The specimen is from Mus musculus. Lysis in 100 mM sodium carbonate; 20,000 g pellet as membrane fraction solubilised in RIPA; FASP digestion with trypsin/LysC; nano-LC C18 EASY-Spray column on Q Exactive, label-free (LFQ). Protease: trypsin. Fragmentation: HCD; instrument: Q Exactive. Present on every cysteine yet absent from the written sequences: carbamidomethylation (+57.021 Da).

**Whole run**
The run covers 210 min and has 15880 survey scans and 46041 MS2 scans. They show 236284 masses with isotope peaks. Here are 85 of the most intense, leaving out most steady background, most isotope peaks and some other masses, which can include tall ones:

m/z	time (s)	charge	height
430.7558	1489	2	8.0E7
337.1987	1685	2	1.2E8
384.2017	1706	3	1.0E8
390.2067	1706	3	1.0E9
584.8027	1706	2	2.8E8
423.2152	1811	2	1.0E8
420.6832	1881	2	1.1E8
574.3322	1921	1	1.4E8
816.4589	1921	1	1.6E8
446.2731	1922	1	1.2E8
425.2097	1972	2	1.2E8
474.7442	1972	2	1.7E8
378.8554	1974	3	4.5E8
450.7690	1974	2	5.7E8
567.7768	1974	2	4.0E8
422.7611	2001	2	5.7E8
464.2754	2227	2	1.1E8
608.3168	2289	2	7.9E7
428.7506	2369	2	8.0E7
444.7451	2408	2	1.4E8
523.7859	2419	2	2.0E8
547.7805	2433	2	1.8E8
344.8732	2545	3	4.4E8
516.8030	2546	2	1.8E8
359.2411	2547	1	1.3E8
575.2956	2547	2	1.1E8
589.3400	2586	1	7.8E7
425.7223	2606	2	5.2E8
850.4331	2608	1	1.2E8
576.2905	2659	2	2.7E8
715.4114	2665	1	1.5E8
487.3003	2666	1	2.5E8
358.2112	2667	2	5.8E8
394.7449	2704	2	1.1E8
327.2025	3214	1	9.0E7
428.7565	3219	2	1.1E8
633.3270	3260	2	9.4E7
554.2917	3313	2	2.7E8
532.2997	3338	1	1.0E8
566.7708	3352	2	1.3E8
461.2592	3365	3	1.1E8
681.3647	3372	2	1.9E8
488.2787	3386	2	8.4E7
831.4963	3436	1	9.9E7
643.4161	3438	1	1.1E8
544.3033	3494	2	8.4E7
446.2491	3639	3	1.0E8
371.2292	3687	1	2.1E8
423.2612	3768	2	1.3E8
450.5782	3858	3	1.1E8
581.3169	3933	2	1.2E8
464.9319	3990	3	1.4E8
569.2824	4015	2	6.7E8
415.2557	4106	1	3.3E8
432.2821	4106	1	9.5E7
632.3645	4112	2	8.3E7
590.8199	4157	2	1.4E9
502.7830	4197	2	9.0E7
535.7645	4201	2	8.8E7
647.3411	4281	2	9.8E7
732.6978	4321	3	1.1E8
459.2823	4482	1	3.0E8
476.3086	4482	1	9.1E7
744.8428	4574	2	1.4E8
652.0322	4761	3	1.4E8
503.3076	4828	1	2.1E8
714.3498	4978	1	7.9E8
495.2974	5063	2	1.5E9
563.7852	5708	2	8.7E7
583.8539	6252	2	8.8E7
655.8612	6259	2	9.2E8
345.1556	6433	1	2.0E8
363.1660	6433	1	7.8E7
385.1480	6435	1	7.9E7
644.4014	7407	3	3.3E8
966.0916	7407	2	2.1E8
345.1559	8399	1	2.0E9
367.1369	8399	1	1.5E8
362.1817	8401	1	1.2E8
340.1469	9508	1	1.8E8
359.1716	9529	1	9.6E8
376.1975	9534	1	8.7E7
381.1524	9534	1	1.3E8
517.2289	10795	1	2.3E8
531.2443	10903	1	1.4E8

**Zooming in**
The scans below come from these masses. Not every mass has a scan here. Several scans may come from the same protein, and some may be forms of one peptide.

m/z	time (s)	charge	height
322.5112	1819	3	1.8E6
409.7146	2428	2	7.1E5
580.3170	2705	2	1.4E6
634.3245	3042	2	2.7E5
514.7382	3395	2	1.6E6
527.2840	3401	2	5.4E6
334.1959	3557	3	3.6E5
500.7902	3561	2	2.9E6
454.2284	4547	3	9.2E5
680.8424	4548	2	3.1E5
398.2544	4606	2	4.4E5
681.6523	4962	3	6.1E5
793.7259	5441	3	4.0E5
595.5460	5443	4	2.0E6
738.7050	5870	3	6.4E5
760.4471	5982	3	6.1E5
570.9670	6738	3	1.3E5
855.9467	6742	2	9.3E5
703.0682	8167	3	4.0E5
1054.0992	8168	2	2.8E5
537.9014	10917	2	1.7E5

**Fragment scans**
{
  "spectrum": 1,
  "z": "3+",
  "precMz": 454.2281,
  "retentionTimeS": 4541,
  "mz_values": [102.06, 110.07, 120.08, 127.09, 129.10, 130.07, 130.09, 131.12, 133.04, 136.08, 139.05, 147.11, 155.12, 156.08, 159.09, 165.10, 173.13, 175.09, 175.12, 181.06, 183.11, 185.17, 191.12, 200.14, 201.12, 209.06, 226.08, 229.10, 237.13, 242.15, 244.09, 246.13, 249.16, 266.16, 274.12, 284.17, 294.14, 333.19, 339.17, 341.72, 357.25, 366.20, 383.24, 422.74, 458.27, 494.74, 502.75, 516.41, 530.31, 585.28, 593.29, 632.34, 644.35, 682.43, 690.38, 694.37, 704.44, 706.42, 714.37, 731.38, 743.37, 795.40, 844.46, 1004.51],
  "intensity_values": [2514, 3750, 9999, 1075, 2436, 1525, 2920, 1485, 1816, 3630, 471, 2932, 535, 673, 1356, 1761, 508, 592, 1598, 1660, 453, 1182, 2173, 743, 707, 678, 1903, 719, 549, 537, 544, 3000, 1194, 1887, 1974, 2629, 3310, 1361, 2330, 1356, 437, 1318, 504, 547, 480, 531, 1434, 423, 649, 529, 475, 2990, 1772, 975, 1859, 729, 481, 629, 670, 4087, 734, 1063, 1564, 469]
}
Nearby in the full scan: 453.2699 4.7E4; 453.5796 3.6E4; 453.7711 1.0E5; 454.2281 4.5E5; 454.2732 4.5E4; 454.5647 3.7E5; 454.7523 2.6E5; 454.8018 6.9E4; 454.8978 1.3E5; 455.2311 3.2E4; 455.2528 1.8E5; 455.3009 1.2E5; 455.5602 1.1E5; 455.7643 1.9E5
Annotation: 102.06 is a1, 110.07 is imm(H), 120.08 is imm(F), 129.10 is y1-H2O, 130.09 is y1-NH3, 133.04 is imm(C(cam)), 147.11 is y1, 173.13 is internal-LS-CO, 183.11 is internal-LS-H2O, 201.12 is internal-LS, 226.08 is b2-H2O, 237.13 is internal-VH, 244.09 is b2, 246.13 is internal-LC-CO, 266.16 is y2-H2O, 274.12 is internal-LC, 284.17 is y2, 339.17 is b3-H2O, 366.20 is y6++, 383.24 is y3, 422.74 is y7++, 502.75 is y8++, 530.31 is y4, 644.35 is y5, 714.37 is y6-NH3, 731.38 is y6, 844.46 is y7, 1004.51 is y8
Top hit: ENLCLSNFVHK
Estimated probability: 99%

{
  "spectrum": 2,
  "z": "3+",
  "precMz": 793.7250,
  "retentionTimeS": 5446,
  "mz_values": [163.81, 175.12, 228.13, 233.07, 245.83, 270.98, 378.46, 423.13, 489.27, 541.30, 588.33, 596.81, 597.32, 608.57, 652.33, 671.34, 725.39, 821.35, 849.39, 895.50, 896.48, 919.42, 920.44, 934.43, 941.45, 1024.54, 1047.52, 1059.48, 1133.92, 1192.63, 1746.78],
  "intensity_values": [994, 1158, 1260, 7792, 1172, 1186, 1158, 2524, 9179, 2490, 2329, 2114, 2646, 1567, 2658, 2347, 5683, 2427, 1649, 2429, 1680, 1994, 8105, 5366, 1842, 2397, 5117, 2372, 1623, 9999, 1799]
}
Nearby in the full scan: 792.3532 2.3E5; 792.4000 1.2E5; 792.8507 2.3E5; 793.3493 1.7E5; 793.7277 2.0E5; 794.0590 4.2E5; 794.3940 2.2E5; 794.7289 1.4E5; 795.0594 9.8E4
Annotation: 175.12 is y1, 588.33 is y4, 596.81 is y10++, 597.32 is y10++ isotope, 652.33 is y11-NH3++, 671.34 is b6, 725.39 is y5, 895.50 is y7, 1024.54 is y8, 1059.48 is b9, 1192.63 is y10
Top hit: KENAEVSWDQPAEGLHNWIR
Estimated probability: 90%

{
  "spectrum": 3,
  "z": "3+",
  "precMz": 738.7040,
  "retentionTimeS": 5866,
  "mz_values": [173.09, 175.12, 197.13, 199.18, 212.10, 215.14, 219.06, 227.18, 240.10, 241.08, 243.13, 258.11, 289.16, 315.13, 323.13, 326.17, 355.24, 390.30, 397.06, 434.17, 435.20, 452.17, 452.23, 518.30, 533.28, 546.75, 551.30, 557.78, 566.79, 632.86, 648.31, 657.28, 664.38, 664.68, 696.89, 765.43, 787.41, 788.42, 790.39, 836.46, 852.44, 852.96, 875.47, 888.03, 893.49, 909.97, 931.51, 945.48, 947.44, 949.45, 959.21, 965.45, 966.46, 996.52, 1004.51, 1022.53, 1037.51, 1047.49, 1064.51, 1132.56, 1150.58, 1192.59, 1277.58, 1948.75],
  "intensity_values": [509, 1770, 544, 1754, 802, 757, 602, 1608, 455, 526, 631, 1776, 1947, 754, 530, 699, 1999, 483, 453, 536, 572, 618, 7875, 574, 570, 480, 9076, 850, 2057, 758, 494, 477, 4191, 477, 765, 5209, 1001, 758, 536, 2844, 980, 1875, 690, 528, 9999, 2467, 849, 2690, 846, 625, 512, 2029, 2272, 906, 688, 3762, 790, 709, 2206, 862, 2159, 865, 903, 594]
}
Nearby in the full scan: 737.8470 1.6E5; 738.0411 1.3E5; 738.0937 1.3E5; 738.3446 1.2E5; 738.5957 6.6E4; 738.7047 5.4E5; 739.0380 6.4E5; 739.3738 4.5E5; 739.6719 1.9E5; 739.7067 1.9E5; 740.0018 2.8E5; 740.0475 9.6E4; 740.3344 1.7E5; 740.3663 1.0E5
Annotation: 173.09 is internal-AT, 175.12 is y1, 197.13 is internal-TL-H2O, 199.18 is a2, 215.14 is internal-TL, 227.18 is b2, 240.10 is internal-QE-H2O, 258.11 is internal-QE, 289.16 is y3, 315.13 is internal-QEG, 355.24 is b3, 435.20 is y4-NH3, 452.23 is y4, 518.30 is b4, 551.30 is y5, 566.79 is y11-H2O++, 664.38 is y6, 765.43 is y7, 836.46 is y8, 875.47 is y9-H2O, 893.49 is y9, 965.45 is b8, 1022.53 is y10, 1047.49 is b9-NH3, 1064.51 is b9, 1150.58 is y11
Top hit: LLQYCETGVQEGATLVYGGR
Estimated probability: 99%

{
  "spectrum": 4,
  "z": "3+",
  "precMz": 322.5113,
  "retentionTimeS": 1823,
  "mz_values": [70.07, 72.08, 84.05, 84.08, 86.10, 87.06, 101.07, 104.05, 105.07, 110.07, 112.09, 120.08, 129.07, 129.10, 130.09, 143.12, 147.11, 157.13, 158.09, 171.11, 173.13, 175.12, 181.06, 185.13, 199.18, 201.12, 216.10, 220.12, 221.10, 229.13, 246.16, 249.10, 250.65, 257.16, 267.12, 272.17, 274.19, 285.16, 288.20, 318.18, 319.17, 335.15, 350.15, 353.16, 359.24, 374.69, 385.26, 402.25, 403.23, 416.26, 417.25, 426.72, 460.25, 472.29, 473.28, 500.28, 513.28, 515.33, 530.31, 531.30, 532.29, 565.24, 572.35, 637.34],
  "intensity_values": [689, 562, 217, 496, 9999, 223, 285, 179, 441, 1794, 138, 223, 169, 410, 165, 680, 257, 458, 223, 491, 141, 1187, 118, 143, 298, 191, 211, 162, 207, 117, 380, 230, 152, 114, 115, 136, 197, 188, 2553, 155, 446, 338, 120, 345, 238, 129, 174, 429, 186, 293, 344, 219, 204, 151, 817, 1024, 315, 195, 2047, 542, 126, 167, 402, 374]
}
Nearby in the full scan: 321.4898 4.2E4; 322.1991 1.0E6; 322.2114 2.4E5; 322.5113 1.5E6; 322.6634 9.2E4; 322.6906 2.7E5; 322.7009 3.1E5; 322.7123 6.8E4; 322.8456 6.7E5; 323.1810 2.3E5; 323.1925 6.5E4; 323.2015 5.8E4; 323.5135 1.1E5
Annotation: 70.07 is imm(P), 84.05 is imm(Q-NH3), 86.10 is imm(L/I), 101.07 is imm(Q), 110.07 is imm(H), 112.09 is imm(R-NH3), 158.09 is y1-NH3, 173.13 is a2, 175.12 is y1, 201.12 is b2, 216.10 is internal-SQ, 250.65 is y4++, 288.20 is y2, 319.17 is y5++, 335.15 is internal-SQH-H2O, 350.15 is internal-HPD, 353.16 is internal-SQH, 374.69 is y6-NH3++, 403.23 is y3, 426.72 is y7++, 500.28 is y4, 637.34 is y5
Top hit: LSQHPDIR
Estimated probability: 99%

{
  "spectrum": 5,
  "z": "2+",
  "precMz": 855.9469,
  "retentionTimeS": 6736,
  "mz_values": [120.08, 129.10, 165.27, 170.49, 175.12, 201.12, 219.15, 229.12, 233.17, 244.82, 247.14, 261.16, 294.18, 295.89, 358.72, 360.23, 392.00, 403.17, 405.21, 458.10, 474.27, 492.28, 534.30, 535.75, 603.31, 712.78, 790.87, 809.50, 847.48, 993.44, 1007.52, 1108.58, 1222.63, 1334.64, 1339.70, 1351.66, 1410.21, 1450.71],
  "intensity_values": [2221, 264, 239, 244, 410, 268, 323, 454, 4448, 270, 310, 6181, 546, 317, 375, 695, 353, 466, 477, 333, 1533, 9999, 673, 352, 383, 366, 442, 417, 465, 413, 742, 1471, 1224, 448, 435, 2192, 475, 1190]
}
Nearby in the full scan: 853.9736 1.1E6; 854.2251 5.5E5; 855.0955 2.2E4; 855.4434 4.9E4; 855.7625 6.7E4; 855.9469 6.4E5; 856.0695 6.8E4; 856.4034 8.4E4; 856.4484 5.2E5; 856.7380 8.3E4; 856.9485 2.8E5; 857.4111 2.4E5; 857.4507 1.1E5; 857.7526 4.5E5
Annotation: 120.08 is imm(F), 129.10 is y1-H2O, 201.12 is internal-VE-CO, 219.15 is internal-FV-CO, 229.12 is internal-VE, 233.17 is a2, 247.14 is internal-FV, 261.16 is b2, 294.18 is y2, 360.23 is b3, 403.17 is internal-CEL, 474.27 is y4-H2O, 492.28 is y4, 603.31 is b5, 790.87 is y13-NH3++, 847.48 is y7, 993.44 is b8, 1007.52 is y8, 1108.58 is y9, 1222.63 is y10, 1334.64 is y11-NH3, 1351.66 is y11, 1450.71 is y12
Top hit: LFVENTCELLPTFK
Estimated probability: 99%

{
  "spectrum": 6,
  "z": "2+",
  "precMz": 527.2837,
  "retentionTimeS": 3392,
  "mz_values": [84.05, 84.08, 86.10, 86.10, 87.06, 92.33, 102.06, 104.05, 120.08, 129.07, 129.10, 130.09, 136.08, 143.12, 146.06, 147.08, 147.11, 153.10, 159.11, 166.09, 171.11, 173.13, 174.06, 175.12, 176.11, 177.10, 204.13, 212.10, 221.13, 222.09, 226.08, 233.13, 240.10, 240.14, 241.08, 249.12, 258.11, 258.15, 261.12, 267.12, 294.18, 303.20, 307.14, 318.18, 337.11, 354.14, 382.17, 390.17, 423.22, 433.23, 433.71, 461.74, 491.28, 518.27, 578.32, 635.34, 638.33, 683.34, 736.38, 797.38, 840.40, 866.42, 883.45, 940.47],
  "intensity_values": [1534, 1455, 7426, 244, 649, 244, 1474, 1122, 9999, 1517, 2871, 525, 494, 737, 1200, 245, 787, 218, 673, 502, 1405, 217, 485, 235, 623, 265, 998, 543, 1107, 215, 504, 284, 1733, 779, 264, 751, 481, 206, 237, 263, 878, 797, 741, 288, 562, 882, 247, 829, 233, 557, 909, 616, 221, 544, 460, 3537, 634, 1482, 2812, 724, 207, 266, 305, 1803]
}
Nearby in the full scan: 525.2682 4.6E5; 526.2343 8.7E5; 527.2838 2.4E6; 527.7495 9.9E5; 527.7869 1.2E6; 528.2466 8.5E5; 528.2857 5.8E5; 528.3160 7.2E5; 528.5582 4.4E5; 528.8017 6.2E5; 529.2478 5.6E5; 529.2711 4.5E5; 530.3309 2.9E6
Annotation: 84.08 is imm(K-NH3), 86.10 is imm(L/I), 120.08 is imm(F), 129.10 is y1-H2O, 130.09 is y1-NH3, 143.12 is a2, 147.11 is y1, 153.10 is b2-H2O, 171.11 is b2, 204.13 is y2, 221.13 is internal-FT-CO, 249.12 is internal-FT, 303.20 is y3, 318.18 is b3, 433.23 is y9-H2O++, 433.71 is y9-NH3++, 461.74 is y10-H2O++, 491.28 is y5, 578.32 is y6, 635.34 is y7, 736.38 is y8, 866.42 is y9-NH3, 883.45 is y9, 940.47 is y10
Top hit: LGFTGSTSVGK
Estimated probability: 99%

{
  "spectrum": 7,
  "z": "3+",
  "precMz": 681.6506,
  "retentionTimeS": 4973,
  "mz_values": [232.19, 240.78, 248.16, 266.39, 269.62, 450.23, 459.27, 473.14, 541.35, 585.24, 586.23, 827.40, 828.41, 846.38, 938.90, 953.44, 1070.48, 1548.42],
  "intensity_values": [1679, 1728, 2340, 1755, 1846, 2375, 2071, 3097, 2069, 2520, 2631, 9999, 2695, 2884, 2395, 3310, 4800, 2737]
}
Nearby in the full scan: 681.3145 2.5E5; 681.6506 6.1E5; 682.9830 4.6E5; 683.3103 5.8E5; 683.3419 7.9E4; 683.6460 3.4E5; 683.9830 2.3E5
Annotation: 248.16 is y2, 450.23 is y4, 473.14 is b5-NH3, 585.24 is b6-H2O, 586.23 is b6-NH3, 827.40 is y7, 1070.48 is y9
Top hit: QSCGGLQLQNEDVYMATK at M+1
Estimated probability: 55%
Lower-ranked matches: something else, 45%

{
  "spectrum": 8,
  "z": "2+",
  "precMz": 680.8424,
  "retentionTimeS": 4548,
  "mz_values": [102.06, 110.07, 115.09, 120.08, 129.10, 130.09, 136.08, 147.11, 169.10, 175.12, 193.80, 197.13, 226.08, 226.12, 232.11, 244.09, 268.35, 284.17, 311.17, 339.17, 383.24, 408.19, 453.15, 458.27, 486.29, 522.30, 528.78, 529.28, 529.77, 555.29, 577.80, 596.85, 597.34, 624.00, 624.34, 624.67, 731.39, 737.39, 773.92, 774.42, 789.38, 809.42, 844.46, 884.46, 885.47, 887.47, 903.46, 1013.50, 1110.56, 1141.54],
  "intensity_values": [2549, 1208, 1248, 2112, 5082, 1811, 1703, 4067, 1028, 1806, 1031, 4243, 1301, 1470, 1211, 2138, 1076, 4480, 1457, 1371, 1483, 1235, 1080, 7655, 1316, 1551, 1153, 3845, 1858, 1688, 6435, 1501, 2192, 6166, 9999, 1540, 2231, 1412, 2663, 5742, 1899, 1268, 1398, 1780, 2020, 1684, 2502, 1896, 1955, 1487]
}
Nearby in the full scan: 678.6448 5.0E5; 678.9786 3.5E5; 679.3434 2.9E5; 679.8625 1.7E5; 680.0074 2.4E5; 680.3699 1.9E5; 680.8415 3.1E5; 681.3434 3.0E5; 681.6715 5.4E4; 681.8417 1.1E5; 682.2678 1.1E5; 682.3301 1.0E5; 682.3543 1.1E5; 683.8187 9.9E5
The same neutral mass as scan 1, in a different charge state and at about the same time. The peaks in common include scan 1's b2, y1, y2, y3, y6 and y7.
Annotation: 102.06 is a1, 110.07 is imm(H), 120.08 is imm(F), 129.10 is y1-H2O, 130.09 is y1-NH3, 147.11 is y1, 226.08 is b2-H2O, 244.09 is b2, 284.17 is y2, 339.17 is b3-H2O, 383.24 is y3, 731.39 is y6, 844.46 is y7
Top hit: ENLCLSNFVHK
Estimated probability: 99%

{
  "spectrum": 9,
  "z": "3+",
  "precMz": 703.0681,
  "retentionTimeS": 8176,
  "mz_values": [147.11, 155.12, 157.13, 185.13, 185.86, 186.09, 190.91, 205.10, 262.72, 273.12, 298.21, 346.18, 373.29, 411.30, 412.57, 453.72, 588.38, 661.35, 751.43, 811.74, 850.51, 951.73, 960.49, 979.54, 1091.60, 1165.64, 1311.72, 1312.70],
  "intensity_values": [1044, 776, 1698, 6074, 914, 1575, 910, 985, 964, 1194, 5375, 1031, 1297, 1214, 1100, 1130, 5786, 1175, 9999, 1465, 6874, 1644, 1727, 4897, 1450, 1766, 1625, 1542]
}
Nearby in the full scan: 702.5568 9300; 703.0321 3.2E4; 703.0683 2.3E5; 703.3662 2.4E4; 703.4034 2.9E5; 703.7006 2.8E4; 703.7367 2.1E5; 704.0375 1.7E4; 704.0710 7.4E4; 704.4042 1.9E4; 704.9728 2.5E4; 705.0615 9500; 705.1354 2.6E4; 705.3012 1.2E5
Annotation: 147.11 is y1, 157.13 is a2, 185.13 is b2, 186.09 is internal-GQ, 205.10 is internal-FG, 273.12 is internal-GQS, 298.21 is b3, 373.29 is y3, 411.30 is b4, 588.38 is y5, 751.43 is y6, 850.51 is y7, 979.54 is y8, 1311.72 is y11
Top hit: LALIGQSLFGQEVYSQLLK
Estimated probability: 99%

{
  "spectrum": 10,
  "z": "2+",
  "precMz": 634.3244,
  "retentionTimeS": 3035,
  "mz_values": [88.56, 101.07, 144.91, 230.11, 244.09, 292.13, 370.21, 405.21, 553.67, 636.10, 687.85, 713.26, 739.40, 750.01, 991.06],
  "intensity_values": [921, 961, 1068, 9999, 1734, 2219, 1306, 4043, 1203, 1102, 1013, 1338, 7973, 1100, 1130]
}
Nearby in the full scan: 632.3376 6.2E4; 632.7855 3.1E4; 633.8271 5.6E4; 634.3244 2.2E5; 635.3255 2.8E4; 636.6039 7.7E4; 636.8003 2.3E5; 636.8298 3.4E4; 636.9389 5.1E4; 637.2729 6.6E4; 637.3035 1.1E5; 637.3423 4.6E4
Annotation: 244.09 is b2, 292.13 is b5-NH3++, 370.21 is y7++, 739.40 is y7
Top hit: ENREAVAPEPR
Estimated probability: 60%
Lower-ranked matches: something else, 40%

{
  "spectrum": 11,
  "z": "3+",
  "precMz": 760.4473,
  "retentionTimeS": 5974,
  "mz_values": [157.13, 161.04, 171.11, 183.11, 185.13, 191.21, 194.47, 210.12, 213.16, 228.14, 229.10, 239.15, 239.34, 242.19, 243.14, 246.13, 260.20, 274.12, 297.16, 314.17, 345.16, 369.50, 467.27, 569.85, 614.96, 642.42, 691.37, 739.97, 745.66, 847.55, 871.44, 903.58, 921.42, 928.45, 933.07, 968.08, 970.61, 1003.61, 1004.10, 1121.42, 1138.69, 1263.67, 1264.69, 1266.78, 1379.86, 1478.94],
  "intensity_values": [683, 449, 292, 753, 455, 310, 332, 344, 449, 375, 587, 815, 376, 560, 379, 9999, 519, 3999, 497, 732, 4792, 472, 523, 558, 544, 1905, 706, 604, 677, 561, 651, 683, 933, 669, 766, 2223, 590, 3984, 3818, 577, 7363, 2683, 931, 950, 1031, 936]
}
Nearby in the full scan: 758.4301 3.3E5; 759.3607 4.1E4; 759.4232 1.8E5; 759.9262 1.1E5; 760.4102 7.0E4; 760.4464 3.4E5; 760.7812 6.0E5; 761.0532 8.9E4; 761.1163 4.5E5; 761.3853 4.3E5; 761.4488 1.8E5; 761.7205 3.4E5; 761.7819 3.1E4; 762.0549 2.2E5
Annotation: 157.13 is internal-LA-CO, 185.13 is internal-LA, 213.16 is internal-LV, 228.14 is internal-QV, 242.19 is y2-H2O, 246.13 is a2, 260.20 is y2, 274.12 is b2, 297.16 is internal-PAQ, 345.16 is b3, 569.85 is y11++, 642.42 is y6, 739.97 is y14++, 968.08 is y19++, 1003.61 is y20++, 1138.69 is y11, 1266.78 is y12, 1379.86 is y13, 1478.94 is y14
Top hit: CLAAGNTLVLKPAQVTPLTALK
Estimated probability: 90%

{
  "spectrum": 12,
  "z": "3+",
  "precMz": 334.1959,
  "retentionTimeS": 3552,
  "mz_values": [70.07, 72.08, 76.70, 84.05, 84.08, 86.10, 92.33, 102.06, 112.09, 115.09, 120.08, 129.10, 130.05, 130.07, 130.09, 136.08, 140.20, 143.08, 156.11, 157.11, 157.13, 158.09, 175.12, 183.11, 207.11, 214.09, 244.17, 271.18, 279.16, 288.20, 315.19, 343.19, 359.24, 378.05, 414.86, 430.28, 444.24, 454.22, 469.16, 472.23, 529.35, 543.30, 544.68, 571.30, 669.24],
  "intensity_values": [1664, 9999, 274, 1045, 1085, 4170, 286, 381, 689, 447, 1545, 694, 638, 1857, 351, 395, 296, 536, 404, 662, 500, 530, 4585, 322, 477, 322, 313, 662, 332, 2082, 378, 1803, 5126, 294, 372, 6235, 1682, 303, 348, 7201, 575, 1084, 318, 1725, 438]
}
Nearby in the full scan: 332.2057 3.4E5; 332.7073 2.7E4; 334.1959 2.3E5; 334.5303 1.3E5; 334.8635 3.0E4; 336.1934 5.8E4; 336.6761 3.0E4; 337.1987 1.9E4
Annotation: 72.08 is imm(V), 84.05 is imm(E-H2O), 86.10 is imm(L/I), 102.06 is imm(E), 112.09 is imm(R-NH3), 115.09 is internal-AA-CO, 143.08 is internal-AA, 157.11 is y1-H2O, 158.09 is y1-NH3, 175.12 is y1, 271.18 is y2-NH3, 288.20 is y2, 315.19 is a2, 343.19 is b2, 359.24 is y3, 430.28 is y4, 444.24 is a3, 454.22 is b3-H2O, 472.23 is b3, 529.35 is y5, 543.30 is a4, 571.30 is b4
Top hit: RWEVAALR
Estimated probability: 99%

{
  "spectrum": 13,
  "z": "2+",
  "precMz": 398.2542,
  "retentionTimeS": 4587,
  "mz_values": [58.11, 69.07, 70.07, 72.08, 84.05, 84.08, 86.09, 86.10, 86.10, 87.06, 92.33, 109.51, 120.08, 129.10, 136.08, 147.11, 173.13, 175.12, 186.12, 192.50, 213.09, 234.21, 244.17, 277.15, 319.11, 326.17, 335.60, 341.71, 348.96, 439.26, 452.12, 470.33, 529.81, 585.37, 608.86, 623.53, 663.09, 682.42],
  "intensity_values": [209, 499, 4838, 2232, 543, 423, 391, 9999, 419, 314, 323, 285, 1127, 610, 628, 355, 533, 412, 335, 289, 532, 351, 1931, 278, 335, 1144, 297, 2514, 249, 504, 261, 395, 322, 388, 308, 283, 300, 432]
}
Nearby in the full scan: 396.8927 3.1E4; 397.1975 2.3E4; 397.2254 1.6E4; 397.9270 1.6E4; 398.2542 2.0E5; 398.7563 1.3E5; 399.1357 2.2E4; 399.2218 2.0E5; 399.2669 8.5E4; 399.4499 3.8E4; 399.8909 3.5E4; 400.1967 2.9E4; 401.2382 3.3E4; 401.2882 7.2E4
Annotation: 70.07 is imm(P), 84.08 is imm(K-NH3), 86.10 is imm(L/I), 129.10 is y1-H2O, 147.11 is y1, 213.09 is internal-PD, 244.17 is y2, 326.17 is b3, 341.71 is y6++, 439.26 is b4, 470.33 is y4, 585.37 is y5, 682.42 is y6
Top hit: IPDLLPK
Estimated probability: 98%

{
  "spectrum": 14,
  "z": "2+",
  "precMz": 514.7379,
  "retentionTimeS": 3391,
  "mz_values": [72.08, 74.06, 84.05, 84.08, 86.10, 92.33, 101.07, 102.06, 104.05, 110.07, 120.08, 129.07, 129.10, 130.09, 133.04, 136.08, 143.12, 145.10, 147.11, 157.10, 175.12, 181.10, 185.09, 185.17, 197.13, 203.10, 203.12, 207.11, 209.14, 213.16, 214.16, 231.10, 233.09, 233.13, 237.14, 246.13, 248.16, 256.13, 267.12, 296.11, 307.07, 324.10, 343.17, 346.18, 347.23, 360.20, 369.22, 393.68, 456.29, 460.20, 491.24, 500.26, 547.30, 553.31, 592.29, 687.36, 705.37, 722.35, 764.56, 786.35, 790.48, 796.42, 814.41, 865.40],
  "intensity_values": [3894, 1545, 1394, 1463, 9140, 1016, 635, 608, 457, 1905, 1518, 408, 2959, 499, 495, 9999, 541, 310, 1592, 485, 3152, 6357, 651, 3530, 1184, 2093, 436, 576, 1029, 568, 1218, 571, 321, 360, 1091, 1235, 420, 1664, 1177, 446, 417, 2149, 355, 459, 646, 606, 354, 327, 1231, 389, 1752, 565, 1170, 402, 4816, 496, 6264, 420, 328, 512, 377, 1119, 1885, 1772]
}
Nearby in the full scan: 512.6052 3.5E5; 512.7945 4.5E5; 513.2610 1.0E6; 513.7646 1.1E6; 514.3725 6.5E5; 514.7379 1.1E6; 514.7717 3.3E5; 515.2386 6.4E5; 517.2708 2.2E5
Annotation: 74.06 is imm(T), 86.10 is imm(L/I), 104.05 is imm(M), 133.04 is imm(C(cam)), 136.08 is imm(Y), 175.12 is y1, 233.09 is internal-TM, 296.11 is a2, 324.10 is b2, 343.17 is y3-NH3, 360.20 is y3, 491.24 is y4, 592.29 is y5, 687.36 is y6-H2O, 705.37 is y6, 865.40 is y7
Top hit: YCLTMANR
Estimated probability: 99%

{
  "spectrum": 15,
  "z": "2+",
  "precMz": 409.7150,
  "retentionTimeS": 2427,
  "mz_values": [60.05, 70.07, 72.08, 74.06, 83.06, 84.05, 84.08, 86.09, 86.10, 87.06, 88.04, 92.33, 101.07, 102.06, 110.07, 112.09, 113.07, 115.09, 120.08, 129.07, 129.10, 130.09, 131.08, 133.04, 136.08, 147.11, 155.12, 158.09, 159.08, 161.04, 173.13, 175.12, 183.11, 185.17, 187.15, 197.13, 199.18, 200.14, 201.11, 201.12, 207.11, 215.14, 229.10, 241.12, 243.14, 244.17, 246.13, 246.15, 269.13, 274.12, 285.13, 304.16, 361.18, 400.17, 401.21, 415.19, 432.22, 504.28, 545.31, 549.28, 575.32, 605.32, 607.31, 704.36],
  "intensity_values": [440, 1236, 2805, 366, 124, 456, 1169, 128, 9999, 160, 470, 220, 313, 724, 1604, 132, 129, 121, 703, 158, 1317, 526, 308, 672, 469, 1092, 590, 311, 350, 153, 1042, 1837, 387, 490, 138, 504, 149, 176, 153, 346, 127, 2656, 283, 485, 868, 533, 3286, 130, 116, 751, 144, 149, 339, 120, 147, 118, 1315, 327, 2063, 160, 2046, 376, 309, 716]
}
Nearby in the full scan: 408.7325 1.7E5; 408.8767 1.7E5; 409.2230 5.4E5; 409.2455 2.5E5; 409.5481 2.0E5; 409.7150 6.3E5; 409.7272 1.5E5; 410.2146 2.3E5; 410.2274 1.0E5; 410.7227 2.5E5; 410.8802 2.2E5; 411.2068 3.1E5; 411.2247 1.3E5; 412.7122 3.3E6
Annotation: 84.05 is imm(E-H2O), 86.10 is imm(L/I), 101.07 is internal-AG-CO, 102.06 is imm(E), 112.09 is imm(R-NH3), 129.07 is internal-AG, 133.04 is a1, 158.09 is y1-NH3, 175.12 is y1, 246.13 is a2, 274.12 is b2, 304.16 is y2, 361.18 is y3, 415.19 is y4-NH3, 432.22 is y4, 545.31 is y5
Top hit: CLIAGER
Estimated probability: 99%

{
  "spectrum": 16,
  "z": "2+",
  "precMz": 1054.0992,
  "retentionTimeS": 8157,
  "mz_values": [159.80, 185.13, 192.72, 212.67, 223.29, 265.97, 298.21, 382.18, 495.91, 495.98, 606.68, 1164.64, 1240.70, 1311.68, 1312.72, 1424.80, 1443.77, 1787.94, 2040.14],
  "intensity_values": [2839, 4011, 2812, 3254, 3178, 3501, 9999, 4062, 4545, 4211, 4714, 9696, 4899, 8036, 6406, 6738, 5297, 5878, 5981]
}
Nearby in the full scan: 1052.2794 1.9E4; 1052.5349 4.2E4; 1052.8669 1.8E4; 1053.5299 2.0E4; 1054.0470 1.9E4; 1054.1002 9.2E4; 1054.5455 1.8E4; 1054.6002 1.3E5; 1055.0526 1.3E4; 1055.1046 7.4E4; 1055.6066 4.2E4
Annotation: 185.13 is b2, 298.21 is b3, 1164.64 is y10, 1311.68 is y11, 1424.80 is y12
Top hit: LALIGQSLFGQEVYSQLLK
Estimated probability: 90%

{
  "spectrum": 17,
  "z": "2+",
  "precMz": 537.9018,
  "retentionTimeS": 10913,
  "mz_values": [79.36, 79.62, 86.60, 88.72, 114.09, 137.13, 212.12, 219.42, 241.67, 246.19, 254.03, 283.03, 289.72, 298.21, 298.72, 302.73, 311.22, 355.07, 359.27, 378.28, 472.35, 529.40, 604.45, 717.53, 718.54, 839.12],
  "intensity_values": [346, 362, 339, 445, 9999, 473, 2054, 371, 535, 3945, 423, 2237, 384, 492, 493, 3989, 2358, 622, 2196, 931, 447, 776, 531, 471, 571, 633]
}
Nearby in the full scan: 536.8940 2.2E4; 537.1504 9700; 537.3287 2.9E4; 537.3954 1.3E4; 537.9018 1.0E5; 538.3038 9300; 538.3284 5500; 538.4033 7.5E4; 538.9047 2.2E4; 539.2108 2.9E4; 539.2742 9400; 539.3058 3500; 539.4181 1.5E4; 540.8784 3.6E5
Annotation: no assignments
Top hit: no confident match

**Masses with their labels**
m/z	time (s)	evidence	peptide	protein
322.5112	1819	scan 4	LSQHPDIR	Aldh1l2
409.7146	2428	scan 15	CLIAGER	Slc9a1
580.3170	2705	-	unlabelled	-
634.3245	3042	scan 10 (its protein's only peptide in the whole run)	ENREAVAPEPR (uncertain)	Ica1, if the peptide is right (rests on one peptide)
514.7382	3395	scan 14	YCLTMANR	Serpinb9d
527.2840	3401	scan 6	LGFTGSTSVGK	Aldh1l2
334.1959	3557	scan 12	RWEVAALR	Uqcrc2
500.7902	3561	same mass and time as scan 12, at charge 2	RWEVAALR	Uqcrc2
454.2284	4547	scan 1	ENLCLSNFVHK	Serpinb9d
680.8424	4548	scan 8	ENLCLSNFVHK	Serpinb9d
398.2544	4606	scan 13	IPDLLPK	Serpinb9d
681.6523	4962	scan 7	QSCGGLQLQNEDVYMATK at M+1 (uncertain)	Aldh1l2, if the peptide is right
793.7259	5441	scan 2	KENAEVSWDQPAEGLHNWIR	Aldh1l2
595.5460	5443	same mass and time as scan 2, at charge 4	KENAEVSWDQPAEGLHNWIR	Aldh1l2
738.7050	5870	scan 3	LLQYCETGVQEGATLVYGGR	Aldh1l2
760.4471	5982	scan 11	CLAAGNTLVLKPAQVTPLTALK	Aldh1l2
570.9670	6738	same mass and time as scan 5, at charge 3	LFVENTCELLPTFK	Serpinb9d
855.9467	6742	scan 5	LFVENTCELLPTFK	Serpinb9d
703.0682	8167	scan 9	LALIGQSLFGQEVYSQLLK	Aldh1l2
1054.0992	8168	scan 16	LALIGQSLFGQEVYSQLLK	Aldh1l2
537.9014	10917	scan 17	unlabelled	-

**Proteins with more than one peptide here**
- Scans 1, 5, 8, 13 and 14: 4 peptides of Serine (Or cysteine) peptidase inhibitor, clade B, member 9D (Serpinb9d, Q8BMT0). These scans cover residues 85-106, 145-151 and 308-318 of its 377 residues.
- Scans 2, 3, 4, 6, 9, 11 and 16: 6 peptides of Mitochondrial 10-formyltetrahydrofolate dehydrogenase (Aldh1l2, Q8K009). These scans cover residues 25-43, 228-247, 608-629, 658-665, 667-677 and 779-798 of its 923 residues. Scan 7 may belong here too.